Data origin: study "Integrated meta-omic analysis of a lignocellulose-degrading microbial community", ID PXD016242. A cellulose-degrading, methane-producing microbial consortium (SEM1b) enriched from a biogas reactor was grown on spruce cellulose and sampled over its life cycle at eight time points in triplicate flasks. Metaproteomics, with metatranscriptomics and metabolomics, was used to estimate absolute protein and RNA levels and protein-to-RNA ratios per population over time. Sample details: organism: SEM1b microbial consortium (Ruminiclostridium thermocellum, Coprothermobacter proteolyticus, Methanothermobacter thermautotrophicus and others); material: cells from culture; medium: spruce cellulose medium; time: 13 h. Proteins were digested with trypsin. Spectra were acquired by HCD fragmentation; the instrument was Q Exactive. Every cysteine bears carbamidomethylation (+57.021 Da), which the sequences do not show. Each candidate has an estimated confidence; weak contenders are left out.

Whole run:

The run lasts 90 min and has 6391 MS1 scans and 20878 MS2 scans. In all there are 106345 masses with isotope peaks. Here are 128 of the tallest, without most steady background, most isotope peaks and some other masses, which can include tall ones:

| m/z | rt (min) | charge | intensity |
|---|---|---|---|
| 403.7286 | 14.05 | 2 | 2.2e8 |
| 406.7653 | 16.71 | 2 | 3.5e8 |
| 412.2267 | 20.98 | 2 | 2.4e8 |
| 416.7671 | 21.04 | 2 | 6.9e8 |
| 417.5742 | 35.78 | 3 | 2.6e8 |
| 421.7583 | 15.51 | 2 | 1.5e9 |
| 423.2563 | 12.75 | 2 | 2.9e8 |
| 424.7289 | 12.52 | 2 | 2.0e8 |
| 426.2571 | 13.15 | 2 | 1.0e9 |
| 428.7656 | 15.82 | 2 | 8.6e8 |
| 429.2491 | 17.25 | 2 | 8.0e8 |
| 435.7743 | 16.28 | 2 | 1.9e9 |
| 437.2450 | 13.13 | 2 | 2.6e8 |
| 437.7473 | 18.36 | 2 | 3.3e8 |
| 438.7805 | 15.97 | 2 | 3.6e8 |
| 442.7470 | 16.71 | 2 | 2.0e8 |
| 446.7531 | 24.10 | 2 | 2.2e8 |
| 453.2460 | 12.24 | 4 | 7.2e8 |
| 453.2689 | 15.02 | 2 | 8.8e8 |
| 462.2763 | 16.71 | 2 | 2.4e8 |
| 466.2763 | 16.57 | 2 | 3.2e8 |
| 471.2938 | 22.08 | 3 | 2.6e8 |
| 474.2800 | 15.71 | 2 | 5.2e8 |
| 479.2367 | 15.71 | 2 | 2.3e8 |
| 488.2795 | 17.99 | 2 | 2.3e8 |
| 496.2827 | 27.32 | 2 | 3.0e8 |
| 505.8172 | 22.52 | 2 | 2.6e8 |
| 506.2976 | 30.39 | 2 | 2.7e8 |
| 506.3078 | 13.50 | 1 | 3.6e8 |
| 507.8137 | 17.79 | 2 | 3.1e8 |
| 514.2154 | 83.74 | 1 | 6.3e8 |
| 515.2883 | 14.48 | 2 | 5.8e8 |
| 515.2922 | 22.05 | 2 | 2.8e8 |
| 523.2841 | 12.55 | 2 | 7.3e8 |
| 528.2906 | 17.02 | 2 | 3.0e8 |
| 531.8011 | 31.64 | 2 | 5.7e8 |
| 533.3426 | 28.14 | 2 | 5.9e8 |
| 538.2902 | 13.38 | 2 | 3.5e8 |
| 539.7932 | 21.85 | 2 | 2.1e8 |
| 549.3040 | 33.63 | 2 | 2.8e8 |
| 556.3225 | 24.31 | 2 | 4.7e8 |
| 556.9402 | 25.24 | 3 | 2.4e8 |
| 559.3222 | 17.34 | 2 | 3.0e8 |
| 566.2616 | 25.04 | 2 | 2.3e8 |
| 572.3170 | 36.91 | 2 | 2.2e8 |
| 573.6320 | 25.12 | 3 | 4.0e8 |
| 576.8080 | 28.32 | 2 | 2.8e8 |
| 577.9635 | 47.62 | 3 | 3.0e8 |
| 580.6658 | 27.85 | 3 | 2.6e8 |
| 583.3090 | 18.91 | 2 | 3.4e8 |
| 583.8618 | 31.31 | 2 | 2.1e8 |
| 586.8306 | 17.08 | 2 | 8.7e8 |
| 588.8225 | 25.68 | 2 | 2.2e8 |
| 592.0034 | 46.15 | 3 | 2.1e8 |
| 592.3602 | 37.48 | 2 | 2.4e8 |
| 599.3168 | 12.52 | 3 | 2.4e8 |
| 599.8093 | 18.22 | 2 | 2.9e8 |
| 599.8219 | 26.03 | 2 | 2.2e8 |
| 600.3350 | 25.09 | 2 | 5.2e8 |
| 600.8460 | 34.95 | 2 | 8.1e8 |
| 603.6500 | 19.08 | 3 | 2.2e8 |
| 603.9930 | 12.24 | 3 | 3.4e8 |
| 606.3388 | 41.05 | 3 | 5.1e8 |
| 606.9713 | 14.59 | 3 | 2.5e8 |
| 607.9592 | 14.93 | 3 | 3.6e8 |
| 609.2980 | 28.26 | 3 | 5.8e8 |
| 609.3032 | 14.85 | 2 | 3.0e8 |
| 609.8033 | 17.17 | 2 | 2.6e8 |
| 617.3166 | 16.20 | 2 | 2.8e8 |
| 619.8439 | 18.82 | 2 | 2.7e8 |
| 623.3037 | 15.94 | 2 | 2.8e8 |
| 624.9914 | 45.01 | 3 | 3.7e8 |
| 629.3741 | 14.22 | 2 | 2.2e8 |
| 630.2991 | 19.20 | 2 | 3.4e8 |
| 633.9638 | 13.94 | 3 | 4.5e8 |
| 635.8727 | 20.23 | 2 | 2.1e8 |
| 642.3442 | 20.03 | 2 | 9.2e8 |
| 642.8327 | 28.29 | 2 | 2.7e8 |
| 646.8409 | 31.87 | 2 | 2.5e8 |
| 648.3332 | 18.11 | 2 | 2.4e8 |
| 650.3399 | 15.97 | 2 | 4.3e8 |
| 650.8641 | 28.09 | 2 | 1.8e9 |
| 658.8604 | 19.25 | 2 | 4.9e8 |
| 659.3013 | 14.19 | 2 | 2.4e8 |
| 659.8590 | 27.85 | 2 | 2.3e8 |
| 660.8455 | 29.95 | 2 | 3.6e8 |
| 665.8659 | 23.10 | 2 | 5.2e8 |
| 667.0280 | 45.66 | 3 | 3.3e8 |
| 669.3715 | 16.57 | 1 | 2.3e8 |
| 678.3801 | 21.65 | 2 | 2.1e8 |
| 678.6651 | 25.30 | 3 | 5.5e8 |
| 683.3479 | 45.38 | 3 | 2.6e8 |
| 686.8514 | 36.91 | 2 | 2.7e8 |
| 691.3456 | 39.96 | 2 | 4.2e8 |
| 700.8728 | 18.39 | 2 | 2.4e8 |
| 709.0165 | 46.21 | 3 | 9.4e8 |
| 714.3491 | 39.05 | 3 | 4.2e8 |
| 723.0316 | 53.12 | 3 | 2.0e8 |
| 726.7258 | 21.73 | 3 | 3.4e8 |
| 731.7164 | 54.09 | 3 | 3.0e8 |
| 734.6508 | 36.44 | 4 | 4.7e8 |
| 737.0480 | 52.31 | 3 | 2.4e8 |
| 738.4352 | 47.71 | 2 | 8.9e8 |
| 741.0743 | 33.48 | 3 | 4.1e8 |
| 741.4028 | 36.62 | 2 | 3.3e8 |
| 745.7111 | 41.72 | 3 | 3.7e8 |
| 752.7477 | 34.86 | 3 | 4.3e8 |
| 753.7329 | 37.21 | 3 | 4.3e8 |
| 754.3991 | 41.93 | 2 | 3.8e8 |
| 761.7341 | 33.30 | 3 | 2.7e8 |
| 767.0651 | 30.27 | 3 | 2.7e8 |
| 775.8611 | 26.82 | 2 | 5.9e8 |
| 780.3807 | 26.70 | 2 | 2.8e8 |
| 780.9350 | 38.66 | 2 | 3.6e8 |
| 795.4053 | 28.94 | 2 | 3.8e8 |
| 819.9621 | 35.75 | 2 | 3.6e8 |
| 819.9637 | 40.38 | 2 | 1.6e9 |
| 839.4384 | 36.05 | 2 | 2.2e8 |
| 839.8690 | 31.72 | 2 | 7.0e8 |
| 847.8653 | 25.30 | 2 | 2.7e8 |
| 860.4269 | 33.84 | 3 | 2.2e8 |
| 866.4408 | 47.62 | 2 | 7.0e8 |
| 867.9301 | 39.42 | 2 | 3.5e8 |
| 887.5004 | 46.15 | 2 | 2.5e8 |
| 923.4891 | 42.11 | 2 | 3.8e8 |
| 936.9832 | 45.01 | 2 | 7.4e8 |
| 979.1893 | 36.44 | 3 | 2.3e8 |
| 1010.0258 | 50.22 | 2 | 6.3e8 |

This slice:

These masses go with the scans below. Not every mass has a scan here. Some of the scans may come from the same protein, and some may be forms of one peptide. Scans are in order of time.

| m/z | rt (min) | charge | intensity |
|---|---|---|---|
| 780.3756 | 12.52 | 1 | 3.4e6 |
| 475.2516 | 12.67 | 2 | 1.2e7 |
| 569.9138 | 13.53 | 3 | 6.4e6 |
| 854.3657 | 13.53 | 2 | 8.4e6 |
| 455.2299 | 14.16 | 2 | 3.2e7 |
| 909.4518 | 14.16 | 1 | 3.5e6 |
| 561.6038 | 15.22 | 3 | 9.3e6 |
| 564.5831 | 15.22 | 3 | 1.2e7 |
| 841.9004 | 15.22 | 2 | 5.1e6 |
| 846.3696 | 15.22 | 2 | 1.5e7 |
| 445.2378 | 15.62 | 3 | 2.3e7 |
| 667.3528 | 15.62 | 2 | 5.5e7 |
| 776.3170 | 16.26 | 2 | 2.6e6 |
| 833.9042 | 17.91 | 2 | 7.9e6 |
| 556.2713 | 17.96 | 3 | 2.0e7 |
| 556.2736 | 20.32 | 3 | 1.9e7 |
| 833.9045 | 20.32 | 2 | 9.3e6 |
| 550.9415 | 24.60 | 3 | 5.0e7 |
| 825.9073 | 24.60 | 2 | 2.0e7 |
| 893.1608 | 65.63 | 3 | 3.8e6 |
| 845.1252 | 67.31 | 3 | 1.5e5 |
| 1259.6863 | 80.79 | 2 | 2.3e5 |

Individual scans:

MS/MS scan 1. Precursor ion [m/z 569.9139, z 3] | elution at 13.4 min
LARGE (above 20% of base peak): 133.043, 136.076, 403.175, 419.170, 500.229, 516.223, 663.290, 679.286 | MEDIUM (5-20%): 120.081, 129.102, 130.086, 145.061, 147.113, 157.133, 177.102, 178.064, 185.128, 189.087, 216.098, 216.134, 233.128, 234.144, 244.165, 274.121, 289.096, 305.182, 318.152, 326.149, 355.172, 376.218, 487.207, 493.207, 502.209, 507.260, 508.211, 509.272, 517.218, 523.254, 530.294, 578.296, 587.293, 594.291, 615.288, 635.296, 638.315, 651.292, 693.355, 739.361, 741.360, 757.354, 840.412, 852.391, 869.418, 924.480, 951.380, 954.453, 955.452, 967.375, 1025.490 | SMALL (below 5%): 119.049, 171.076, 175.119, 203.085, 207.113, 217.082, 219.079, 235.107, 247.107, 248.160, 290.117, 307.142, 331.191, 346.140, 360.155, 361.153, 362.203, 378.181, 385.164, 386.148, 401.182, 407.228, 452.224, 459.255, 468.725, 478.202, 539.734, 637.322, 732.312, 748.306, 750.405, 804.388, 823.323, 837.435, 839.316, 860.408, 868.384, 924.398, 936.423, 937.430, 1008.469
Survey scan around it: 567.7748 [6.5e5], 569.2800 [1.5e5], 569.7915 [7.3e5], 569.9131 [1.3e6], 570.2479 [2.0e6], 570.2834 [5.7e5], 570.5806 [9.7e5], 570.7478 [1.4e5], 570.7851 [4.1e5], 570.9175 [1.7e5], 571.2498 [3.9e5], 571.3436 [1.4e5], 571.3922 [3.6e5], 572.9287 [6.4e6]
Ranked matches:
* RM(+15.99)DPYCQYAMAASK: toss-up
* RMDPYCQYAM(+15.99)AASK: toss-up
Localization is not certain.
From: 3-oxoacyl-[acyl-carrier-protein] synthase 2 (Cthe_0932, A3DDY7, Acetivibrio thermocellus)
Identified fragments for the leading candidate: 147.11 = y1; 234.14 = y2; 305.18 = y3; 376.22 = y4; 507.26 = y5; 578.30 = y6; 741.36 = y7; 869.42 = y8; 419.17 = b3; 516.22 = b4; 679.29 = b5; 839.32 = b6; 967.38 = b7; 129.10 = y1-H2O; 130.09 = y1-NH3; 216.13 = y2-H2O; 852.39 = y8-NH3; 355.17 = b3-CH4SO; 452.22 = b4-CH4SO; 615.29 = b5-CH4SO; 651.29 = a5; 274.12 = AMA internal; 361.15 = MAAS internal; 133.04 = immonium C(cam); 136.08 = immonium Y

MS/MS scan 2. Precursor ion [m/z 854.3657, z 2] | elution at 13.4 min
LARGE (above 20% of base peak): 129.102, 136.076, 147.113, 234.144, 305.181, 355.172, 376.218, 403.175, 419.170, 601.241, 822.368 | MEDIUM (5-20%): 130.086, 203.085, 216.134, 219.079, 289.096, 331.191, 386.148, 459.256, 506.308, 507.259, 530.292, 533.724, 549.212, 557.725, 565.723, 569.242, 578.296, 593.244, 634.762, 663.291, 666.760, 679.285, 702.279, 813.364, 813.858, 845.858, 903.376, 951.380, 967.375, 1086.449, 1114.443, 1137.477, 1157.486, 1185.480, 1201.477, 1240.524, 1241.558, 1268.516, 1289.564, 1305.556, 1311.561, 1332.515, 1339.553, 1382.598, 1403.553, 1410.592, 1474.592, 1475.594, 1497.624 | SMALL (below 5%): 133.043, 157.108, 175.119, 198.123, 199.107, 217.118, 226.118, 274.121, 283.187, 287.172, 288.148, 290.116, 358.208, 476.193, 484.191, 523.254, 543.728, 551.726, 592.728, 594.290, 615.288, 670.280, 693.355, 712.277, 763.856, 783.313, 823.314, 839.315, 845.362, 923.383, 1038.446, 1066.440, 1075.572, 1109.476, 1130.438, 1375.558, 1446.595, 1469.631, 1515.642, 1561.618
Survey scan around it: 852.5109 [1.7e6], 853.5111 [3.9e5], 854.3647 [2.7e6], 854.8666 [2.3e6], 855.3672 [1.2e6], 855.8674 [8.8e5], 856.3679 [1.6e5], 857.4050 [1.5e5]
Ranked matches:
* RMDPYCQYAM(+15.99)AASK: very likely
From: 3-oxoacyl-[acyl-carrier-protein] synthase 2 (Cthe_0932, A3DDY7, Acetivibrio thermocellus)
Identified fragments: 147.11 = y1; 234.14 = y2; 305.18 = y3; 376.22 = y4; 523.25 = y5; 594.29 = y6; 1305.56 = y11; 288.15 = b2; 403.18 = b3; 663.29 = b5; 823.31 = b6; 951.38 = b7; 476.19 = b7++; 1114.44 = b8; 557.73 = b8++; 1185.48 = b9; 593.24 = b9++; 1332.52 = b10; 666.76 = b10++; 1403.55 = b11; 702.28 = b11++; 1474.59 = b12; 1561.62 = b13; 129.10 = y1-H2O; 130.09 = y1-NH3; 216.13 = y2-H2O; 217.12 = y2-NH3; 287.17 = y3-H2O; 358.21 = y4-H2O; 459.26 = y5-CH4SO; 530.29 = y6-CH4SO; 693.36 = y7-CH4SO; 1241.56 = y11-CH4SO; 386.15 = b3-NH3; 549.21 = b8-NH3++; 1268.52 = b10-CH4SO; 1339.55 = b11-CH4SO; 1410.59 = b12-CH4SO; 1497.62 = b13-CH4SO; 923.38 = a7; 1086.45 = a8; 1157.49 = a9; 1375.56 = a11; 1446.60 = a12; 822.37 = precursor-CH4SO++; 845.36 = precursor-H2O++; 845.86 = precursor-NH3++; 219.08 = AM(+15.99) internal; 289.10 = CQ internal; 290.12 = AM(+15.99)A internal; 712.28 = PYCQY internal; 783.31 = PYCQYA internal; 133.04 = immonium C(cam); 136.08 = immonium Y; 1475.59 = b12 iso1

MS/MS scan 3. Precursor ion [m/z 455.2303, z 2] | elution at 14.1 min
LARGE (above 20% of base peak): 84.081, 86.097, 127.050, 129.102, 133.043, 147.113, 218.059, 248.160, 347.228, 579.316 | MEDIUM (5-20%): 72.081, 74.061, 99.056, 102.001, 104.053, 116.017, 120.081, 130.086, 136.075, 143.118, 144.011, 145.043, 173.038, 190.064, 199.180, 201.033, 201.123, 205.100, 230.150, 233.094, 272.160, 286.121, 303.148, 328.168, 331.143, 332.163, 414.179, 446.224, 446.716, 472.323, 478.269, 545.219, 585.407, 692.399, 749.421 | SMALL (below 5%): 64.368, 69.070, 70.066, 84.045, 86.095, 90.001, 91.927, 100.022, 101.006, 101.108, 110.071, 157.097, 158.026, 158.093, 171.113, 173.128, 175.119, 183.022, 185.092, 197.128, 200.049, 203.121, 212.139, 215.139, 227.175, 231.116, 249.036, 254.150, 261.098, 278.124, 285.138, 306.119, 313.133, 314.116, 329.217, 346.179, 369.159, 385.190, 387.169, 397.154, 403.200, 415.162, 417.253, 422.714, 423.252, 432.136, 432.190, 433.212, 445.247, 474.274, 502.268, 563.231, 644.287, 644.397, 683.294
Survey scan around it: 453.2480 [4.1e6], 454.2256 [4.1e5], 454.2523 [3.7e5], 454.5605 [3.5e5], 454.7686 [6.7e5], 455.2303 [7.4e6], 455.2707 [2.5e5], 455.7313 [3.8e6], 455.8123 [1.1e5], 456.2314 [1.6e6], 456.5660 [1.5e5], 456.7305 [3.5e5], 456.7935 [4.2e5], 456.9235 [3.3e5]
Ranked matches:
* CGITMVTK: near certain
From: 3-oxoacyl-[acyl-carrier-protein] synthase 2 (Cthe_0932, A3DDY7, Acetivibrio thermocellus)
Identified fragments: 147.11 = y1; 248.16 = y2; 347.23 = y3; 478.27 = y4; 579.32 = y5; 692.40 = y6; 749.42 = y7; 218.06 = b2; 331.14 = b3; 432.19 = b4; 563.23 = b5; 129.10 = y1-H2O; 130.09 = y1-NH3; 230.15 = y2-H2O; 329.22 = y3-H2O; 200.05 = b2-H2O; 313.13 = b3-H2O; 414.18 = b4-H2O; 545.22 = b5-H2O; 644.29 = b6-H2O; 133.04 = a1; 190.06 = a2; 303.15 = a3; 446.22 = precursor-H2O++; 446.72 = precursor-NH3++; 143.12 = GI-CO internal; 171.11 = GI internal; 173.13 = VT-CO internal; 197.13 = IT-H2O internal; 201.12 = VT internal; 203.12 = MV-CO internal; 205.10 = TM-CO internal; 215.14 = IT internal; 231.12 = MV internal; 233.09 = TM internal; 254.15 = GIT-H2O internal; 272.16 = GIT internal; 328.17 = ITM-H2O internal; 332.16 = TMV internal; 346.18 = ITM internal; 403.20 = GITM internal; 433.21 = TMVT internal; 445.25 = ITMV internal; 72.08 = immonium V; 74.06 = immonium T; 84.08 = immonium K-NH3; 86.10 = immonium L/I; 101.11 = immonium K; 104.05 = immonium M

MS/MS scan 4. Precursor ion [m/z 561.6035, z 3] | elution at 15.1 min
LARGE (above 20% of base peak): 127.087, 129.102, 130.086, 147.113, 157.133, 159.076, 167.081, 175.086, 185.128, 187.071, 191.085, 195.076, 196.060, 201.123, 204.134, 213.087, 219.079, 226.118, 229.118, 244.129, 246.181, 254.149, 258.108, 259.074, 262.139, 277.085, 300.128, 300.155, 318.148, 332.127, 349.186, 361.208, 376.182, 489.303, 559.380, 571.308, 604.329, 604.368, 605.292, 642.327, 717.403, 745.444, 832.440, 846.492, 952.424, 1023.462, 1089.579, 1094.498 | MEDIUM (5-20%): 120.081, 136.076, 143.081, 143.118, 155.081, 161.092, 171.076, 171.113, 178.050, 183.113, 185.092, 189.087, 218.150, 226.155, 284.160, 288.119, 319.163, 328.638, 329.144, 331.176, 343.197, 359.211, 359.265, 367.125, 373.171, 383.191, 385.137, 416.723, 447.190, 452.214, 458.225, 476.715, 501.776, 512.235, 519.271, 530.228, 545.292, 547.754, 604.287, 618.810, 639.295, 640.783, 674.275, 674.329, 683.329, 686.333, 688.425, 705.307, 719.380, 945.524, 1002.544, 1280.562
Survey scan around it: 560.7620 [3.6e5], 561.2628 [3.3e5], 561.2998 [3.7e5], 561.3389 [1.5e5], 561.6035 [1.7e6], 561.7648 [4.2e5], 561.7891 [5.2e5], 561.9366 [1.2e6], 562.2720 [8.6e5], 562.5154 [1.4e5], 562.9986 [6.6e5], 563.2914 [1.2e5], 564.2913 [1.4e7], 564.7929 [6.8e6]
Ranked matches:
* M(+15.99)AVEM(+15.99)SGLDLDKVDK: near certain
From: 3-oxoacyl-[acyl-carrier-protein] synthase 2 (Cthe_0932, A3DDY7, Acetivibrio thermocellus)
Identified fragments: 147.11 = y1; 262.14 = y2; 361.21 = y3; 489.30 = y4; 604.33 = y5; 359.21 = y6++; 832.44 = y7; 416.72 = y7++; 945.52 = y8; 1002.54 = y9; 501.78 = y9++; 1089.58 = y10; 545.29 = y10++; 618.81 = y11++; 683.33 = y12++; 219.08 = b2; 318.15 = b3; 447.19 = b4; 129.10 = y1-H2O; 130.09 = y1-NH3; 244.13 = y2-H2O; 343.20 = y3-H2O; 674.33 = y12-H2O++; 155.08 = b2-CH4SO; 254.15 = b3-CH4SO; 383.19 = b4-CH4SO; 530.23 = b5-CH4SO; 191.09 = a2; 300.16 = AVE internal; 373.17 = SGLD internal; 458.23 = DKVD internal

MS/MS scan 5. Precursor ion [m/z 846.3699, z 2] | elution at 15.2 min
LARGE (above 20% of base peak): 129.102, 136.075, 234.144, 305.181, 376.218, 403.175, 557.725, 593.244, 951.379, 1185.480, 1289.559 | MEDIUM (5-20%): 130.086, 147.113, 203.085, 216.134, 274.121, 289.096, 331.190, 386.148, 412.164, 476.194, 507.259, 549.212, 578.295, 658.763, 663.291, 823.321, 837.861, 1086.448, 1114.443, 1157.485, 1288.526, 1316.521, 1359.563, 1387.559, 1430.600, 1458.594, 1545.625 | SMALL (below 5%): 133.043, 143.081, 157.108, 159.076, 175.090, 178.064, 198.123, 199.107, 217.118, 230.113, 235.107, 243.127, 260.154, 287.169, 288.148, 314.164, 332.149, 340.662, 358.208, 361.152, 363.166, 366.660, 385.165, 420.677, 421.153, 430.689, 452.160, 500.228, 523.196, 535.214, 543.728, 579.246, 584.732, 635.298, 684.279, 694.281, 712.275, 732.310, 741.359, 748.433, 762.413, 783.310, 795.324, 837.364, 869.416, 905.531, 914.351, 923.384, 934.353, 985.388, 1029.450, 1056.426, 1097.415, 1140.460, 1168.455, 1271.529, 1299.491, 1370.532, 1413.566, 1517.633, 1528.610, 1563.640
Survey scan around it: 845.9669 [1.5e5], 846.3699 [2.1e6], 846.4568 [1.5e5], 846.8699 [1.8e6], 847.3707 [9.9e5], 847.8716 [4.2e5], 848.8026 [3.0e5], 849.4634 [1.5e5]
Relative to scan 2, this peptide measures about 15.99 Da lighter. The peaks in common include scan 2's b8, b8++, b9, b9++, y1, y2, y3 and y4. Shifted by that mass, divided by the ion's charge: scan 2's b10 to 1316.52, b10++ to 658.76, b11 to 1387.56, b11++ to 694.28, b12 to 1458.59.
Ranked matches:
* RMDPYCQYAMAASK: near certain
From: 3-oxoacyl-[acyl-carrier-protein] synthase 2 (Cthe_0932, A3DDY7, Acetivibrio thermocellus)
Identified fragments: 147.11 = y1; 234.14 = y2; 305.18 = y3; 376.22 = y4; 507.26 = y5; 578.30 = y6; 741.36 = y7; 869.42 = y8; 1029.45 = y9; 1289.56 = y11; 288.15 = b2; 403.18 = b3; 500.23 = b4; 663.29 = b5; 823.32 = b6; 951.38 = b7; 476.19 = b7++; 1114.44 = b8; 557.73 = b8++; 1185.48 = b9; 593.24 = b9++; 1316.52 = b10; 658.76 = b10++; 1387.56 = b11; 694.28 = b11++; 1458.59 = b12; 1545.63 = b13; 129.10 = y1-H2O; 130.09 = y1-NH3; 216.13 = y2-H2O; 217.12 = y2-NH3; 287.17 = y3-H2O; 358.21 = y4-H2O; 1517.63 = y13-H2O; 385.17 = b3-H2O; 386.15 = b3-NH3; 934.35 = b7-NH3; 1097.42 = b8-NH3; 549.21 = b8-NH3++; 1168.46 = b9-NH3; 584.73 = b9-NH3++; 1299.49 = b10-NH3; 1370.53 = b11-NH3; 1528.61 = b13-NH3; 260.15 = a2; 635.30 = a5; 795.32 = a6; 923.38 = a7; 1086.45 = a8; 1157.49 = a9; 1288.53 = a10; 1359.56 = a11; 1430.60 = a12; 837.36 = precursor-H2O++; 837.86 = precursor-NH3++; 143.08 = AA internal; 159.08 = AS internal; 175.09 = AM-CO internal; 203.09 = AM internal; 230.11 = AAS internal; 235.11 = YA internal; 274.12 = AMA internal; 289.10 = CQ internal; 361.15 = MAAS internal; 363.17 = QYA internal; 421.15 = PYC internal; 452.16 = YCQ internal; 523.20 = CQYA internal; 712.28 = PYCQY internal; 783.31 = PYCQYA internal; 133.04 = immonium C(cam); 136.08 = immonium Y

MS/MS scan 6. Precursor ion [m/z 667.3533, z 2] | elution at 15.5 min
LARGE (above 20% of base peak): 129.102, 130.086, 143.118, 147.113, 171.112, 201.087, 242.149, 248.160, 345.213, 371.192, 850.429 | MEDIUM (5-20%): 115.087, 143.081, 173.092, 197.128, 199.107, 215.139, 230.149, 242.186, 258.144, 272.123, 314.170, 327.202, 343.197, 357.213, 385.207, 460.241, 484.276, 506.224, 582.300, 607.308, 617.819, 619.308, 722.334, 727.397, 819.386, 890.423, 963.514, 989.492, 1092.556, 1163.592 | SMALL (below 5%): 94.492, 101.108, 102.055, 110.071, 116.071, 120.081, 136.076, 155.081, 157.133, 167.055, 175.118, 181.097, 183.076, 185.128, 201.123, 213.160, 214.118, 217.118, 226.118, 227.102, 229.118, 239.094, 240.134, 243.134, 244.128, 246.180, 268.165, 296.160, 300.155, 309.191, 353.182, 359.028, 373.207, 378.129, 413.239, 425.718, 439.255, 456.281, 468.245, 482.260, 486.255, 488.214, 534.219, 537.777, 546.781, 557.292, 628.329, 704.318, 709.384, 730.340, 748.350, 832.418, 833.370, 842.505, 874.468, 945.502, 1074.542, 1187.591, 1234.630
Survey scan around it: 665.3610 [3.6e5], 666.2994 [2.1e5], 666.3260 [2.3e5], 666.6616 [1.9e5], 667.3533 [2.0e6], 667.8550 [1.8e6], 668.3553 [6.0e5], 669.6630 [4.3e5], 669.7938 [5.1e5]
Ranked matches:
* VAAEIKDFDPTK: near certain
From: 3-oxoacyl-[acyl-carrier-protein] synthase 2 (Cthe_0932, A3DDY7, Acetivibrio thermocellus)
Identified fragments: 147.11 = y1; 248.16 = y2; 345.21 = y3; 460.24 = y4; 607.31 = y5; 722.33 = y6; 850.43 = y7; 425.72 = y7++; 963.51 = y8; 482.26 = y8++; 1092.56 = y9; 546.78 = y9++; 1163.59 = y10; 582.30 = y10++; 1234.63 = y11; 617.82 = y11++; 171.11 = b2; 242.15 = b3; 371.19 = b4; 484.28 = b5; 727.40 = b7; 874.47 = b8; 989.49 = b9; 1187.59 = b11; 129.10 = y1-H2O; 130.09 = y1-NH3; 230.15 = y2-H2O; 327.20 = y3-H2O; 704.32 = y6-H2O; 832.42 = y7-H2O; 945.50 = y8-H2O; 1074.54 = y9-H2O; 537.78 = y9-H2O++; 353.18 = b4-H2O; 709.38 = b7-H2O; 143.12 = a2; 343.20 = a4; 456.28 = a5; 115.09 = AA-CO internal; 143.08 = AA internal; 173.09 = AE-CO internal; 181.10 = PT-H2O internal; 183.08 = AE-H2O internal; 199.11 = PT internal; 201.09 = AE internal; 215.14 = EI-CO internal; 242.19 = IK internal; 243.13 = EI internal; 244.13 = KD internal; 272.12 = AAE internal; 296.16 = AEI-H2O internal; 314.17 = AEI internal; 357.21 = IKD internal; 378.13 = DFD internal; 385.21 = AAEI internal; 486.26 = EIKD internal; 506.22 = KDFD internal; 101.11 = immonium K; 102.06 = immonium E; 120.08 = immonium F

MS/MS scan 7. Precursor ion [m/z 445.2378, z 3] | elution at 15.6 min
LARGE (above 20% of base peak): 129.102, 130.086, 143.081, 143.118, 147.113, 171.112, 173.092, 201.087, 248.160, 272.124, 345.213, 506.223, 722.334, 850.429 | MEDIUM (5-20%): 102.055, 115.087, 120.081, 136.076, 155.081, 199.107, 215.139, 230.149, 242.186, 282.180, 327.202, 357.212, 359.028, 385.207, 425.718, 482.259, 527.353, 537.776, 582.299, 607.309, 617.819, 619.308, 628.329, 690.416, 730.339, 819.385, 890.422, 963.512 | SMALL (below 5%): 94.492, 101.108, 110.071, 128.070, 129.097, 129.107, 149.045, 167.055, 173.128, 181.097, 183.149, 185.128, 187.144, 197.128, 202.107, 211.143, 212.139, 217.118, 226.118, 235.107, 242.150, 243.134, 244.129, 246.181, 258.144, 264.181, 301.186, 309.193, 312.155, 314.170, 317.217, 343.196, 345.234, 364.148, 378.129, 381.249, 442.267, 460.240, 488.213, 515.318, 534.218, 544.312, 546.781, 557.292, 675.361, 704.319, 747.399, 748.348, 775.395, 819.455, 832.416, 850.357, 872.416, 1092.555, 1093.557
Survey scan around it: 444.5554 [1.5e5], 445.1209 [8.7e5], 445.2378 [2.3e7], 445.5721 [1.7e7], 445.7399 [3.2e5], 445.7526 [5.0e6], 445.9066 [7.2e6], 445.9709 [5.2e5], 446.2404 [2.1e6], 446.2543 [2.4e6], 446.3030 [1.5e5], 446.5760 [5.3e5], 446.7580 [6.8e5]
Same neutral mass as scan 6, in a different charge state and at about the same time. Recurring here: scan 6's y7, y7++, y8, y8++, y9, y9++, y10++ and y11++.
Ranked matches:
* VAAEIKDFDPTK: near certain
From: 3-oxoacyl-[acyl-carrier-protein] synthase 2 (Cthe_0932, A3DDY7, Acetivibrio thermocellus)
Identified fragments: 147.11 = y1; 248.16 = y2; 345.21 = y3; 460.24 = y4; 607.31 = y5; 722.33 = y6; 850.43 = y7; 425.72 = y7++; 963.51 = y8; 482.26 = y8++; 1092.56 = y9; 546.78 = y9++; 582.30 = y10++; 617.82 = y11++; 171.11 = b2; 242.15 = b3; 129.10 = y1-H2O; 130.09 = y1-NH3; 230.15 = y2-H2O; 327.20 = y3-H2O; 704.32 = y6-H2O; 832.42 = y7-H2O; 537.78 = y9-H2O++; 143.12 = a2; 115.09 = AA-CO internal; 143.08 = AA internal; 173.09 = AE-CO internal; 181.10 = PT-H2O internal; 199.11 = PT internal; 201.09 = AE internal; 215.14 = EI-CO internal; 242.19 = IK internal; 243.13 = EI internal; 244.13 = KD internal; 272.12 = AAE internal; 314.17 = AEI internal; 357.21 = IKD internal; 378.13 = DFD internal; 385.21 = AAEI internal; 442.27 = AEIK internal; 506.22 = KDFD internal; 101.11 = immonium K; 102.06 = immonium E; 120.08 = immonium F

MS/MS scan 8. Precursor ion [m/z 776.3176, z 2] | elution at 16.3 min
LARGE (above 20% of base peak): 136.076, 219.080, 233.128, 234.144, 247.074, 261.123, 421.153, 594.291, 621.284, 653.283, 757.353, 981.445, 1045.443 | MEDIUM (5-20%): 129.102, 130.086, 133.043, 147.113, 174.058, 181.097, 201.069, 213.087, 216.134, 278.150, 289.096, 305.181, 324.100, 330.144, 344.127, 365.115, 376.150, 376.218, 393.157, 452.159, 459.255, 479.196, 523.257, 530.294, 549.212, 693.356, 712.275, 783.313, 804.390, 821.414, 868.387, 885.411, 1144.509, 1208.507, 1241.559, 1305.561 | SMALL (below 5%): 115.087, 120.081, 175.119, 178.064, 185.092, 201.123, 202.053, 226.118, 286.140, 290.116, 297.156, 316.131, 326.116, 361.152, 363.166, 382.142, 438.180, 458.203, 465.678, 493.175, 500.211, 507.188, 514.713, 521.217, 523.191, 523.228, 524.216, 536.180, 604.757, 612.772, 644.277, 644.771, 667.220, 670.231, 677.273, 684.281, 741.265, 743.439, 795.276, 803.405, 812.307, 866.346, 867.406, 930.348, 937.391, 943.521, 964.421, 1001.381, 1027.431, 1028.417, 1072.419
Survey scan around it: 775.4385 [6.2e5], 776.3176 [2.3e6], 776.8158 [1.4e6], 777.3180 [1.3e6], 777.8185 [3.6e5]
Relative to scan 2, the neutral mass is about 156.10 Da lighter. Shared peaks include that scan's y1, y2, y3, y4, y5, y6 and y11. Shifted by that mass: that scan's b3 to 247.07 (b2 here), b5 to 507.19 (b4 here), b6 to 667.22 (b5 here), b7 to 795.28 (b6 here).
Ranked matches:
* MDPYCQYAM(+15.99)AASK: near certain
From: 3-oxoacyl-[acyl-carrier-protein] synthase 2 (Cthe_0932, A3DDY7, Acetivibrio thermocellus)
Identified fragments: 147.11 = y1; 234.14 = y2; 305.18 = y3; 376.22 = y4; 523.26 = y5; 594.29 = y6; 757.35 = y7; 885.41 = y8; 1045.44 = y9; 523.23 = y9++; 1208.51 = y10; 604.76 = y10++; 1305.56 = y11; 653.28 = y11++; 247.07 = b2; 344.13 = b3; 507.19 = b4; 667.22 = b5; 795.28 = b6; 129.10 = y1-H2O; 130.09 = y1-NH3; 216.13 = y2-H2O; 459.26 = y5-CH4SO; 530.29 = y6-CH4SO; 693.36 = y7-CH4SO; 821.41 = y8-CH4SO; 867.41 = y8-H2O; 868.39 = y8-NH3; 981.45 = y9-CH4SO; 1027.43 = y9-H2O; 1028.42 = y9-NH3; 514.71 = y9-NH3++; 1144.51 = y10-CH4SO; 1241.56 = y11-CH4SO; 621.28 = y11-CH4SO++; 644.28 = y11-H2O++; 644.77 = y11-NH3++; 326.12 = b3-H2O; 219.08 = a2; 316.13 = a3; 479.20 = a4; 185.09 = DP-CO internal; 213.09 = DP internal; 233.13 = PY-CO internal; 261.12 = PY internal; 289.10 = CQ internal; 290.12 = AM(+15.99)A internal; 324.10 = YC internal; 361.15 = AM(+15.99)AA internal; 363.17 = QYA internal; 376.15 = DPY internal; 382.14 = YAM(+15.99) internal; 421.15 = PYC internal; 452.16 = YCQ internal; 536.18 = DPYC internal; 549.21 = PYCQ internal; 712.28 = PYCQY internal; 783.31 = PYCQYA internal; 133.04 = immonium C(cam); 136.08 = immonium Y

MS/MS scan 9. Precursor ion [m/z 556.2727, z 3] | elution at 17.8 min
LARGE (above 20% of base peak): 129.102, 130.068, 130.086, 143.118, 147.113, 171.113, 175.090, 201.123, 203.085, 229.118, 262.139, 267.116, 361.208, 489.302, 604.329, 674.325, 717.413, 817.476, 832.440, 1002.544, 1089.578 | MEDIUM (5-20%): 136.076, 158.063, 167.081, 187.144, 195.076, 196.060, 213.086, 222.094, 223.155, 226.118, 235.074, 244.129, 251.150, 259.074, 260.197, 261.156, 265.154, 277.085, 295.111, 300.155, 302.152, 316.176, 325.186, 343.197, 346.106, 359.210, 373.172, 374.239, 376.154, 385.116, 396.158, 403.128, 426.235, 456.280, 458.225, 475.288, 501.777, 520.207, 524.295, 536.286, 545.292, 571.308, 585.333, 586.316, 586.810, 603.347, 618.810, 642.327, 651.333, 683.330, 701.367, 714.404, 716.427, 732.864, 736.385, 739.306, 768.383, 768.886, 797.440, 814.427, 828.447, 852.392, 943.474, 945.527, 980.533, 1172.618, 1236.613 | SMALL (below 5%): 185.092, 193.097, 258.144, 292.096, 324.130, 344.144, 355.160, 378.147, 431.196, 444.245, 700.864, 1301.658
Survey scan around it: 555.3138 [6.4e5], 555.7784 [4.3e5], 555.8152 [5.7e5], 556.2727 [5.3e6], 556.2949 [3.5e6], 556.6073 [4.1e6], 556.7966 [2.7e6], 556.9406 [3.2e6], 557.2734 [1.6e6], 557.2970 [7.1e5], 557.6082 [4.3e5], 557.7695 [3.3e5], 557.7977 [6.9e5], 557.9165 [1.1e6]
Compared with scan 4, the neutral mass is about 15.99 Da lighter. The peaks in common include scan 4's y7, y8, y9, y9++, y10, y10++, y11++ and y12++. Moved by the same mass: that scan's b2 to 203.09, b3 to 302.15, b4 to 431.20.
Ranked matches:
* MAVEM(+15.99)SGLDLDKVDK: near certain
From: 3-oxoacyl-[acyl-carrier-protein] synthase 2 (Cthe_0932, A3DDY7, Acetivibrio thermocellus)
Identified fragments: 147.11 = y1; 262.14 = y2; 361.21 = y3; 489.30 = y4; 604.33 = y5; 717.41 = y6; 359.21 = y6++; 832.44 = y7; 945.53 = y8; 1002.54 = y9; 501.78 = y9++; 1089.58 = y10; 545.29 = y10++; 1236.61 = y11; 618.81 = y11++; 683.33 = y12++; 732.86 = y13++; 768.38 = y14++; 203.09 = b2; 302.15 = b3; 431.20 = b4; 129.10 = y1-H2O; 130.09 = y1-NH3; 244.13 = y2-H2O; 343.20 = y3-H2O; 586.32 = y5-H2O; 814.43 = y7-H2O; 536.29 = y10-H2O++; 1172.62 = y11-CH4SO; 586.81 = y11-CH4SO++; 1301.66 = y12-CH4SO; 651.33 = y12-CH4SO++; 674.33 = y12-H2O++; 700.86 = y13-CH4SO++; 736.39 = y14-CH4SO++; 175.09 = a2; 143.12 = AV-CO internal; 171.11 = AV internal; 201.12 = VE-CO internal; 229.12 = VE internal; 235.07 = M(+15.99)S internal; 258.14 = SGL internal; 259.07 = EM(+15.99)-H2O internal; 277.09 = EM(+15.99) internal; 292.10 = M(+15.99)SG internal; 300.16 = AVE internal; 344.14 = DLD internal; 373.17 = SGLD internal; 376.15 = VEM(+15.99) internal; 456.28 = LDKV internal; 458.23 = DKVD internal; 701.37 = y13-CH4SO++ iso1; 768.89 = y14++ iso1
Probably co-isolated: MYTIQTLNK [z=2] - 261.16 = y2; 295.11 = b2; 374.24 = y3; 396.16 = b3; 475.29 = y4; 603.35 = y5; 716.43 = y6; 817.48 = y7; 980.53 = y8

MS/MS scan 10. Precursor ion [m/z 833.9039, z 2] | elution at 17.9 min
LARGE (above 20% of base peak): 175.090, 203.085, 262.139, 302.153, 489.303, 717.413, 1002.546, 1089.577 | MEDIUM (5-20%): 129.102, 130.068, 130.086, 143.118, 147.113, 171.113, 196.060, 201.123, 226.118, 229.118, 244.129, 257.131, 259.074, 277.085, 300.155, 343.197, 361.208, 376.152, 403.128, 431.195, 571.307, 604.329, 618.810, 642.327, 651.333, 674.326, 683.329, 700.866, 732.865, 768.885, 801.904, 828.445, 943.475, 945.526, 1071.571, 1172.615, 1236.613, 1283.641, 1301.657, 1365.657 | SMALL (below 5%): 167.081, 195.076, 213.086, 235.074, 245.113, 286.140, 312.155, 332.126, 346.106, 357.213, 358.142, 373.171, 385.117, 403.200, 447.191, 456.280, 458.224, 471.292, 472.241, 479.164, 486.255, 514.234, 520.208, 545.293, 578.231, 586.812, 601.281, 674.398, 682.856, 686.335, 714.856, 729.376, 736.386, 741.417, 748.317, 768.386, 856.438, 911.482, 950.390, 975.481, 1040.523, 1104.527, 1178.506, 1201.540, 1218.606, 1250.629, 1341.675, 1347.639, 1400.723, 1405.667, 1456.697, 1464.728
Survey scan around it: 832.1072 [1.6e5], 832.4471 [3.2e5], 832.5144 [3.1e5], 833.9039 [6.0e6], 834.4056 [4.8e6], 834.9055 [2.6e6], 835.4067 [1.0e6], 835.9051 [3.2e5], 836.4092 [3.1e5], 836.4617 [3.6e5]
Same neutral mass as scan 9, at another charge and at about the same time. Shared peaks include that scan's y9, y10, y10++, y11, y11++, y12++, y13++ and y14++.
Ranked matches:
* MAVEM(+15.99)SGLDLDKVDK: near certain
From: 3-oxoacyl-[acyl-carrier-protein] synthase 2 (Cthe_0932, A3DDY7, Acetivibrio thermocellus)
Identified fragments: 147.11 = y1; 262.14 = y2; 361.21 = y3; 489.30 = y4; 604.33 = y5; 717.41 = y6; 945.53 = y8; 1002.55 = y9; 1089.58 = y10; 545.29 = y10++; 1236.61 = y11; 618.81 = y11++; 1365.66 = y12; 683.33 = y12++; 1464.73 = y13; 732.87 = y13++; 768.39 = y14++; 203.09 = b2; 302.15 = b3; 431.20 = b4; 578.23 = b5; 950.39 = b9; 1178.51 = b11; 1405.67 = b13; 129.10 = y1-H2O; 130.09 = y1-NH3; 244.13 = y2-H2O; 245.11 = y2-NH3; 343.20 = y3-H2O; 471.29 = y4-H2O; 1071.57 = y10-H2O; 1172.62 = y11-CH4SO; 1218.61 = y11-H2O; 586.81 = y11-CH4SO++; 1301.66 = y12-CH4SO; 1347.64 = y12-H2O; 651.33 = y12-CH4SO++; 674.33 = y12-H2O++; 1400.72 = y13-CH4SO; 700.87 = y13-CH4SO++; 736.39 = y14-CH4SO++; 514.23 = b5-CH4SO; 1341.68 = b13-CH4SO; 1456.70 = b14-CH4SO; 175.09 = a2; 403.20 = a4; 801.90 = precursor-CH4SO++; 143.12 = AV-CO internal; 171.11 = AV internal; 201.12 = VE-CO internal; 229.12 = VE internal; 235.07 = M(+15.99)S internal; 259.07 = EM(+15.99)-H2O internal; 277.09 = EM(+15.99) internal; 286.14 = GLD internal; 300.16 = AVE internal; 357.21 = LDK internal; 358.14 = VEM(+15.99)-H2O internal; 373.17 = SGLD internal; 376.15 = VEM(+15.99) internal; 447.19 = AVEM(+15.99) internal; 456.28 = LDKV internal; 458.22 = DKVD internal; 472.24 = DLDK internal; 768.89 = y14++ iso1

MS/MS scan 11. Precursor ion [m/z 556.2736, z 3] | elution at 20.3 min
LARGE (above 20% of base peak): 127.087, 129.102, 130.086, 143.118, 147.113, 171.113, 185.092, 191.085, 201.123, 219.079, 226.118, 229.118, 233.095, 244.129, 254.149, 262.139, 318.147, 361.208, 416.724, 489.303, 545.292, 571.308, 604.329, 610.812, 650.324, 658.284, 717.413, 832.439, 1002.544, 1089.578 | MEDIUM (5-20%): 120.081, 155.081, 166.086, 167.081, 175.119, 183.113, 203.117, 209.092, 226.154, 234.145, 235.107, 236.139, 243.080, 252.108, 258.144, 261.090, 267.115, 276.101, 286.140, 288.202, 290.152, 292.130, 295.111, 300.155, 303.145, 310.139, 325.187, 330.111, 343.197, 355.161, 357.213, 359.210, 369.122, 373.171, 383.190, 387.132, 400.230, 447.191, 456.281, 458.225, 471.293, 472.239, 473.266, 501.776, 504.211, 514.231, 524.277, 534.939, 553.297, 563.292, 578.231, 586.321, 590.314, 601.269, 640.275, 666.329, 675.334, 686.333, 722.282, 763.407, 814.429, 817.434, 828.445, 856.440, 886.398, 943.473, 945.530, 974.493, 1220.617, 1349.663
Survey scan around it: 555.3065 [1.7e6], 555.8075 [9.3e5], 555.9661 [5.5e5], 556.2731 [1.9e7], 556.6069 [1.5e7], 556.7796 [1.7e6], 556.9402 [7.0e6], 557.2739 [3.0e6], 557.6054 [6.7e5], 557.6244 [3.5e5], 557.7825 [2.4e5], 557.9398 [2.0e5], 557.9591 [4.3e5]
The same precursor as scan 9, but 2 min later. A modification may sit on another residue here, which would move the fragments between the two sites. The peaks in common include that scan's y6, y6++, y7, y8, y9, y9++, y10 and y10++.
Ranked matches:
* M(+15.99)AVEMSGLDLDKVDK: near certain
From: 3-oxoacyl-[acyl-carrier-protein] synthase 2 (Cthe_0932, A3DDY7, Acetivibrio thermocellus)
Identified fragments: 147.11 = y1; 262.14 = y2; 361.21 = y3; 489.30 = y4; 604.33 = y5; 717.41 = y6; 359.21 = y6++; 832.44 = y7; 416.72 = y7++; 945.53 = y8; 473.27 = y8++; 1002.54 = y9; 501.78 = y9++; 1089.58 = y10; 545.29 = y10++; 1220.62 = y11; 610.81 = y11++; 1349.66 = y12; 675.33 = y12++; 219.08 = b2; 318.15 = b3; 447.19 = b4; 578.23 = b5; 722.28 = b7; 129.10 = y1-H2O; 130.09 = y1-NH3; 244.13 = y2-H2O; 343.20 = y3-H2O; 471.29 = y4-H2O; 586.32 = y5-H2O; 814.43 = y7-H2O; 666.33 = y12-H2O++; 155.08 = b2-CH4SO; 254.15 = b3-CH4SO; 383.19 = b4-CH4SO; 514.23 = b5-CH4SO; 658.28 = b7-CH4SO; 886.40 = b9-CH4SO; 191.09 = a2; 290.15 = a3; 534.94 = precursor-CH4SO+++; 143.12 = AV-CO internal; 171.11 = AV internal; 201.12 = VE-CO internal; 229.12 = VE internal; 233.10 = EM-CO internal; 243.08 = EM-H2O internal; 258.14 = SGL internal; 261.09 = EM internal; 276.10 = MSG internal; 286.14 = GLD internal; 300.16 = AVE internal; 357.21 = LDK internal; 373.17 = SGLD internal; 456.28 = LDKV internal; 458.23 = DKVD internal; 472.24 = DLDK internal

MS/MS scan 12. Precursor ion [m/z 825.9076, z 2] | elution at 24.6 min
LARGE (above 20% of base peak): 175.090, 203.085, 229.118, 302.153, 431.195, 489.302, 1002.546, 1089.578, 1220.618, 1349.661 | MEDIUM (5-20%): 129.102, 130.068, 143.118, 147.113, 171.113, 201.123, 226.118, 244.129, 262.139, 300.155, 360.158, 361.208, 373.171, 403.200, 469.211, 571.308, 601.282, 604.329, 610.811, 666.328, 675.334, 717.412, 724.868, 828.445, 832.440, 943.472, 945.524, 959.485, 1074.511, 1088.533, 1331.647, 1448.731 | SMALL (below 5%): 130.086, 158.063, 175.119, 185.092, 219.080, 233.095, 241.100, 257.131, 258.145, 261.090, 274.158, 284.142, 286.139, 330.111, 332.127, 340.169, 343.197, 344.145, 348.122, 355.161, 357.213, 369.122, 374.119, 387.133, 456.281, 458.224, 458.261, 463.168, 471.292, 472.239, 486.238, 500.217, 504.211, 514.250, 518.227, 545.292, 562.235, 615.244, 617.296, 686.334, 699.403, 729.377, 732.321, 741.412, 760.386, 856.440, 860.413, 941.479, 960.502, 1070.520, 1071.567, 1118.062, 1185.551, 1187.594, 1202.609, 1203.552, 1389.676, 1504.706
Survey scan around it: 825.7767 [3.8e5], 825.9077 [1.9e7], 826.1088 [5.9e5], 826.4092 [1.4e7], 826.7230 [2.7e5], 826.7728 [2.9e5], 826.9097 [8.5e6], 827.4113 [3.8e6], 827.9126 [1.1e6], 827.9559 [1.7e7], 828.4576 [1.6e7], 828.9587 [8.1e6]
Against scan 10, the neutral mass is about 15.99 Da lighter. Shared peaks include that scan's y3, y4, y5, y6, y8, y9, y10 and y10++. Moved by the same mass, divided by the ion's charge: that scan's b5 to 562.24, b13 to 1389.68, y11 to 1220.62, y11++ to 610.81, y12 to 1349.66.
Ranked matches:
* MAVEMSGLDLDKVDK: near certain
From: 3-oxoacyl-[acyl-carrier-protein] synthase 2 (Cthe_0932, A3DDY7, Acetivibrio thermocellus)
Identified fragments: 147.11 = y1; 262.14 = y2; 361.21 = y3; 489.30 = y4; 604.33 = y5; 717.41 = y6; 832.44 = y7; 945.52 = y8; 1002.55 = y9; 1089.58 = y10; 545.29 = y10++; 1220.62 = y11; 610.81 = y11++; 1349.66 = y12; 675.33 = y12++; 1448.73 = y13; 724.87 = y13++; 760.39 = y14++; 203.09 = b2; 302.15 = b3; 431.20 = b4; 562.24 = b5; 1389.68 = b13; 1504.71 = b14; 129.10 = y1-H2O; 130.09 = y1-NH3; 244.13 = y2-H2O; 343.20 = y3-H2O; 471.29 = y4-H2O; 699.40 = y6-H2O; 1071.57 = y10-H2O; 1202.61 = y11-H2O; 1331.65 = y12-H2O; 666.33 = y12-H2O++; 284.14 = b3-H2O; 686.33 = b13-H2O++; 175.09 = a2; 274.16 = a3; 403.20 = a4; 143.12 = AV-CO internal; 171.11 = AV internal; 201.12 = VE-CO internal; 219.08 = MS internal; 229.12 = VE internal; 233.10 = EM-CO internal; 258.15 = SGL internal; 261.09 = EM internal; 286.14 = GLD internal; 300.16 = AVE internal; 330.11 = EMS-H2O internal; 344.15 = DLD internal; 348.12 = EMS internal; 357.21 = LDK internal; 360.16 = VEM internal; 373.17 = SGLD internal; 456.28 = LDKV internal; 458.22 = DKVD internal; 472.24 = DLDK internal

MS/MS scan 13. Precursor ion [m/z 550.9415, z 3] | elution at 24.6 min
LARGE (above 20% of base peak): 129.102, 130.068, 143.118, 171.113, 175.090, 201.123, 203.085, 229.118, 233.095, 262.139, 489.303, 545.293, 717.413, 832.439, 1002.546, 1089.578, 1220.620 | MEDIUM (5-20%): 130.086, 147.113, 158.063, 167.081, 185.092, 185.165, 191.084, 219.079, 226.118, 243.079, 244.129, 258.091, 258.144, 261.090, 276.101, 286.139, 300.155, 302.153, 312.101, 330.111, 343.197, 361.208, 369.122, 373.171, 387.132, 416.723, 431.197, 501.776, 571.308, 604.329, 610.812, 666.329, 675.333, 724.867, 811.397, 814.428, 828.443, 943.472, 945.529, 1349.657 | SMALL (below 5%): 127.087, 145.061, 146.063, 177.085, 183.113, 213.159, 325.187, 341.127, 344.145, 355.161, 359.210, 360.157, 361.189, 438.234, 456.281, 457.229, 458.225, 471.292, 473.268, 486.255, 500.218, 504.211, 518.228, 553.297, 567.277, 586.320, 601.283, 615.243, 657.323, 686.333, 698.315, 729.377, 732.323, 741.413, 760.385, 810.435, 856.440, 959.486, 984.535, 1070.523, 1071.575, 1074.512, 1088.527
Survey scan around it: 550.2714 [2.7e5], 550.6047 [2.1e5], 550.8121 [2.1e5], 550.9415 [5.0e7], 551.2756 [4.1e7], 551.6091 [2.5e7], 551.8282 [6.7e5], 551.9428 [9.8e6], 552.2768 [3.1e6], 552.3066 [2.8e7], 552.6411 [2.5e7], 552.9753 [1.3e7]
Same neutral mass as scan 12, in a different charge state and at about the same time. The peaks in common include scan 12's y10, y10++, y11, y11++, y12, y12++, y13++ and y14++.
Ranked matches:
* MAVEMSGLDLDKVDK: near certain
From: 3-oxoacyl-[acyl-carrier-protein] synthase 2 (Cthe_0932, A3DDY7, Acetivibrio thermocellus)
Identified fragments: 147.11 = y1; 262.14 = y2; 361.21 = y3; 489.30 = y4; 604.33 = y5; 717.41 = y6; 359.21 = y6++; 832.44 = y7; 416.72 = y7++; 945.53 = y8; 473.27 = y8++; 1002.55 = y9; 501.78 = y9++; 1089.58 = y10; 545.29 = y10++; 1220.62 = y11; 610.81 = y11++; 1349.66 = y12; 675.33 = y12++; 724.87 = y13++; 760.39 = y14++; 203.09 = b2; 302.15 = b3; 431.20 = b4; 129.10 = y1-H2O; 130.09 = y1-NH3; 244.13 = y2-H2O; 343.20 = y3-H2O; 471.29 = y4-H2O; 586.32 = y5-H2O; 814.43 = y7-H2O; 984.54 = y9-H2O; 1071.58 = y10-H2O; 666.33 = y12-H2O++; 686.33 = b13-H2O++; 175.09 = a2; 143.12 = AV-CO internal; 145.06 = SG internal; 171.11 = AV internal; 191.08 = MS-CO internal; 201.12 = VE-CO internal; 219.08 = MS internal; 229.12 = VE internal; 233.10 = EM-CO internal; 243.08 = EM-H2O internal; 258.09 = MSG-H2O internal; 258.14 = SGL internal; 261.09 = EM internal; 276.10 = MSG internal; 286.14 = GLD internal; 300.16 = AVE internal; 344.15 = DLD internal; 360.16 = VEM internal; 373.17 = SGLD internal; 456.28 = LDKV internal; 457.23 = LDLD internal; 458.23 = DKVD internal

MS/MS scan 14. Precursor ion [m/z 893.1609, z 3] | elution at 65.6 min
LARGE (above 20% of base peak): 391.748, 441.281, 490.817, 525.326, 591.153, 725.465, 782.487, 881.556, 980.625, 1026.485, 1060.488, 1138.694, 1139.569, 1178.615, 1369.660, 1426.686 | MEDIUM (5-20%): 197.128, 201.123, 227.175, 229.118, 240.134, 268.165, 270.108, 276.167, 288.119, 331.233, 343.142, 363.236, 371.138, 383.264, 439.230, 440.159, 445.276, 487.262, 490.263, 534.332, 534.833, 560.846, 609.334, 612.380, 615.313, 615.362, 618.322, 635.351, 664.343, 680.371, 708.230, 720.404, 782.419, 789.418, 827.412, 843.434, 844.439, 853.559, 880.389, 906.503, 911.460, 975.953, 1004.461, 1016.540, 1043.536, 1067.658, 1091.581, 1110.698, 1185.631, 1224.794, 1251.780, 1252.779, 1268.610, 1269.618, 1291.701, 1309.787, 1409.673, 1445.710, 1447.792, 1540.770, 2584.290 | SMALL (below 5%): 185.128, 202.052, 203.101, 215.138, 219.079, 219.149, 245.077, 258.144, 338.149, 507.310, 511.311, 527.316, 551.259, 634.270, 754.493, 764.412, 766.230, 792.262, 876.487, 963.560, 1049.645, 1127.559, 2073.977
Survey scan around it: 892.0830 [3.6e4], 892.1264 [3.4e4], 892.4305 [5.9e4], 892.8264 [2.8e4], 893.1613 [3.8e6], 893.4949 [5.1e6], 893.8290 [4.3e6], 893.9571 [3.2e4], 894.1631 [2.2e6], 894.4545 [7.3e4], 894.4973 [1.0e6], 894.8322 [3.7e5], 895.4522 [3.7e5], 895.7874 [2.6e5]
Ranked matches:
* RVVVTGLGVVSALGTEIDEFW(+3.99)NAIK: very likely
From: 3-oxoacyl-[acyl-carrier-protein] synthase 2 (Cthe_0932, A3DDY7, Acetivibrio thermocellus)
Identified fragments: 331.23 = y3; 445.28 = y4; 635.35 = y5; 782.42 = y6; 911.46 = y7; 1026.49 = y8; 1139.57 = y9; 1268.61 = y10; 1369.66 = y11; 1426.69 = y12; 612.38 = b6; 725.47 = b7; 363.24 = b7++; 782.49 = b8; 391.75 = b8++; 881.56 = b9; 441.28 = b9++; 980.63 = b10; 490.82 = b10++; 1067.66 = b11; 534.33 = b11++; 1138.69 = b12; 1251.78 = b13; 618.32 = y5-NH3; 219.15 = b4-NH3++; 1049.65 = b11-H2O; 525.33 = b11-H2O++; 560.85 = b12-H2O++; 754.49 = a8; 853.56 = a9; 1110.70 = a12; 185.13 = AL internal; 201.12 = VT internal; 229.12 = ID internal; 240.13 = VTG-H2O internal; 245.08 = DE internal; 258.14 = VTG internal; 270.11 = GTE-H2O internal; 288.12 = GTE internal; 338.15 = FW(+3.99) internal; 1252.78 = b13 iso1

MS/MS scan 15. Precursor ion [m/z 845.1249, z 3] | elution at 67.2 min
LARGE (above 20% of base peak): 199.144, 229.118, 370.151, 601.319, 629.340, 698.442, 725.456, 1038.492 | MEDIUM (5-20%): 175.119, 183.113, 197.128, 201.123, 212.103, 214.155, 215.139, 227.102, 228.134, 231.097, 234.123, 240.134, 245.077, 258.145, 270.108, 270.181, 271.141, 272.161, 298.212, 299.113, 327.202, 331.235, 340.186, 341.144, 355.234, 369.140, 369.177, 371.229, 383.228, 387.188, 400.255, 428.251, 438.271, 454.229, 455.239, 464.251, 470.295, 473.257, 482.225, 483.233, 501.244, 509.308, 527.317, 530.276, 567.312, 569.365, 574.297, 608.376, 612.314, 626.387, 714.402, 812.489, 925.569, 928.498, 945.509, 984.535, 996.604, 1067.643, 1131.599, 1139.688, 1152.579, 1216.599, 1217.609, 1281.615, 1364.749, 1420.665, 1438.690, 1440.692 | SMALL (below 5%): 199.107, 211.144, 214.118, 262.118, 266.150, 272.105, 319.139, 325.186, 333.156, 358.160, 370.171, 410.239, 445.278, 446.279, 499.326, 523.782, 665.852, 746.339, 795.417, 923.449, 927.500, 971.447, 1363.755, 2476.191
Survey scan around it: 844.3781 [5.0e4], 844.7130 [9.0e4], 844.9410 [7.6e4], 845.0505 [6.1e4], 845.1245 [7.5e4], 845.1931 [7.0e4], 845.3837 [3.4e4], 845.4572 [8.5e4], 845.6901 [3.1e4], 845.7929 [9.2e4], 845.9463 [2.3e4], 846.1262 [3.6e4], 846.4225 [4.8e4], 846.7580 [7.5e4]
Ranked matches:
* VVVTGLGVVSALGTEIDEFW(+15.99)NAIK: toss-up
From: 3-oxoacyl-[acyl-carrier-protein] synthase 2 (Cthe_0932, A3DDY7, Acetivibrio thermocellus), if the peptide is right
Identified fragments: 331.24 = y3; 445.28 = y4; 1038.49 = y8; 1438.69 = y12; 199.14 = b2; 298.21 = b3; 569.37 = b6; 626.39 = b7; 725.46 = b8; 428.25 = y4-NH3; 1420.67 = y12-H2O; 438.27 = b5-H2O; 608.38 = b7-H2O

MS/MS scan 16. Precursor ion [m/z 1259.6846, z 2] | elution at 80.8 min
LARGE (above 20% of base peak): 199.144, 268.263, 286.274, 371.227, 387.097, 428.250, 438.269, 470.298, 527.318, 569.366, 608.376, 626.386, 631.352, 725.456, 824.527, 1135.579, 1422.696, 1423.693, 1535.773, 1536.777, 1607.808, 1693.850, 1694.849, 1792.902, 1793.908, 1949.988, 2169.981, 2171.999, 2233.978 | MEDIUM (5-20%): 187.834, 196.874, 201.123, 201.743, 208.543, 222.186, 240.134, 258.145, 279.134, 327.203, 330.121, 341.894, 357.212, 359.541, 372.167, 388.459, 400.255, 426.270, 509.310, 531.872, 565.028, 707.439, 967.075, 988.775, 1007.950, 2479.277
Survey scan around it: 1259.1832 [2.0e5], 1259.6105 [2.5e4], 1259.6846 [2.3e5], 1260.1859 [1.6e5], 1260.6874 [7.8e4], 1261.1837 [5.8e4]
Ranked matches:
* VVVTGLGVVSALGTEIDEFWNAIK at M+1: very likely
From: 3-oxoacyl-[acyl-carrier-protein] synthase 2 (Cthe_0932, A3DDY7, Acetivibrio thermocellus)
Identified fragments: 631.35 = y5; 1135.58 = y9; 1422.70 = y12; 1535.77 = y13; 1693.85 = y15; 1792.90 = y16; 199.14 = b2; 569.37 = b6; 626.39 = b7; 725.46 = b8; 824.53 = b9; 428.25 = y4-NH3; 438.27 = b5-H2O; 608.38 = b7-H2O; 707.44 = b8-H2O; 240.13 = VTG-H2O internal; 258.15 = VTG internal; 327.20 = GLGV internal; 357.21 = VVTG internal; 371.23 = VTGL internal; 372.17 = WNA internal; 1423.69 = y12 iso1; 1536.78 = y13 iso1; 1694.85 = y15 iso1; 1793.91 = y16 iso1

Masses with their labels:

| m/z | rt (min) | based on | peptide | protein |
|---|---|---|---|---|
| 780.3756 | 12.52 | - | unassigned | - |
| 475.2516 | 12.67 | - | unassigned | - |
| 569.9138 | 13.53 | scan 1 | RM(+15.99)DPYCQYAMAASK (site uncertain) | 3-oxoacyl-[acyl-carrier-protein] synthase 2 (A3DDY7) |
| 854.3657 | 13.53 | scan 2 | RMDPYCQYAM(+15.99)AASK | 3-oxoacyl-[acyl-carrier-protein] synthase 2 (A3DDY7) |
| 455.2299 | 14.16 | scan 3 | CGITMVTK | 3-oxoacyl-[acyl-carrier-protein] synthase 2 (A3DDY7) |
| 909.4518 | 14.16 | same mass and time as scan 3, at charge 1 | CGITMVTK | 3-oxoacyl-[acyl-carrier-protein] synthase 2 (A3DDY7) |
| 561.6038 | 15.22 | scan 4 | M(+15.99)AVEM(+15.99)SGLDLDKVDK | 3-oxoacyl-[acyl-carrier-protein] synthase 2 (A3DDY7) |
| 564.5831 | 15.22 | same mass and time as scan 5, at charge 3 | RMDPYCQYAMAASK | 3-oxoacyl-[acyl-carrier-protein] synthase 2 (A3DDY7) |
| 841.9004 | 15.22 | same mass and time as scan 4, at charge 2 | M(+15.99)AVEM(+15.99)SGLDLDKVDK | 3-oxoacyl-[acyl-carrier-protein] synthase 2 (A3DDY7) |
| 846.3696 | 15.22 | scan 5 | RMDPYCQYAMAASK | 3-oxoacyl-[acyl-carrier-protein] synthase 2 (A3DDY7) |
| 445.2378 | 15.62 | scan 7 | VAAEIKDFDPTK | 3-oxoacyl-[acyl-carrier-protein] synthase 2 (A3DDY7) |
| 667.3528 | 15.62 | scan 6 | VAAEIKDFDPTK | 3-oxoacyl-[acyl-carrier-protein] synthase 2 (A3DDY7) |
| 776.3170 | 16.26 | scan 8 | MDPYCQYAM(+15.99)AASK | 3-oxoacyl-[acyl-carrier-protein] synthase 2 (A3DDY7) |
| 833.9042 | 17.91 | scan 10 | MAVEM(+15.99)SGLDLDKVDK | 3-oxoacyl-[acyl-carrier-protein] synthase 2 (A3DDY7) |
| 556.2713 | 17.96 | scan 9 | MAVEM(+15.99)SGLDLDKVDK | 3-oxoacyl-[acyl-carrier-protein] synthase 2 (A3DDY7) |
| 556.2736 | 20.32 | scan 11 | M(+15.99)AVEMSGLDLDKVDK | 3-oxoacyl-[acyl-carrier-protein] synthase 2 (A3DDY7) |
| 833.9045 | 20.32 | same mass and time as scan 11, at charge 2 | M(+15.99)AVEMSGLDLDKVDK | 3-oxoacyl-[acyl-carrier-protein] synthase 2 (A3DDY7) |
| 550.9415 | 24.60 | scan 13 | MAVEMSGLDLDKVDK | 3-oxoacyl-[acyl-carrier-protein] synthase 2 (A3DDY7) |
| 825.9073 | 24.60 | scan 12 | MAVEMSGLDLDKVDK | 3-oxoacyl-[acyl-carrier-protein] synthase 2 (A3DDY7) |
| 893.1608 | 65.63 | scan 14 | RVVVTGLGVVSALGTEIDEFW(+3.99)NAIK | 3-oxoacyl-[acyl-carrier-protein] synthase 2 (A3DDY7) |
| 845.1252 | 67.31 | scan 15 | VVVTGLGVVSALGTEIDEFW(+15.99)NAIK (only a guess) | 3-oxoacyl-[acyl-carrier-protein] synthase 2 (A3DDY7), if the peptide is right |
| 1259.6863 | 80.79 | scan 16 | VVVTGLGVVSALGTEIDEFWNAIK at M+1 | 3-oxoacyl-[acyl-carrier-protein] synthase 2 (A3DDY7) |

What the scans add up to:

- Scans 1, 2, 3, 4, 5, 6, 7, 8, 9, 10, 11, 12, 13, 14 and 16: 7 peptides of 3-oxoacyl-[acyl-carrier-protein] synthase 2 (Cthe_0932, A3DDY7, Acetivibrio thermocellus). These scans cover residues 4-28, 32-39, 49-60 and 69-97 of its 411 residues. Scan 15 may belong here too.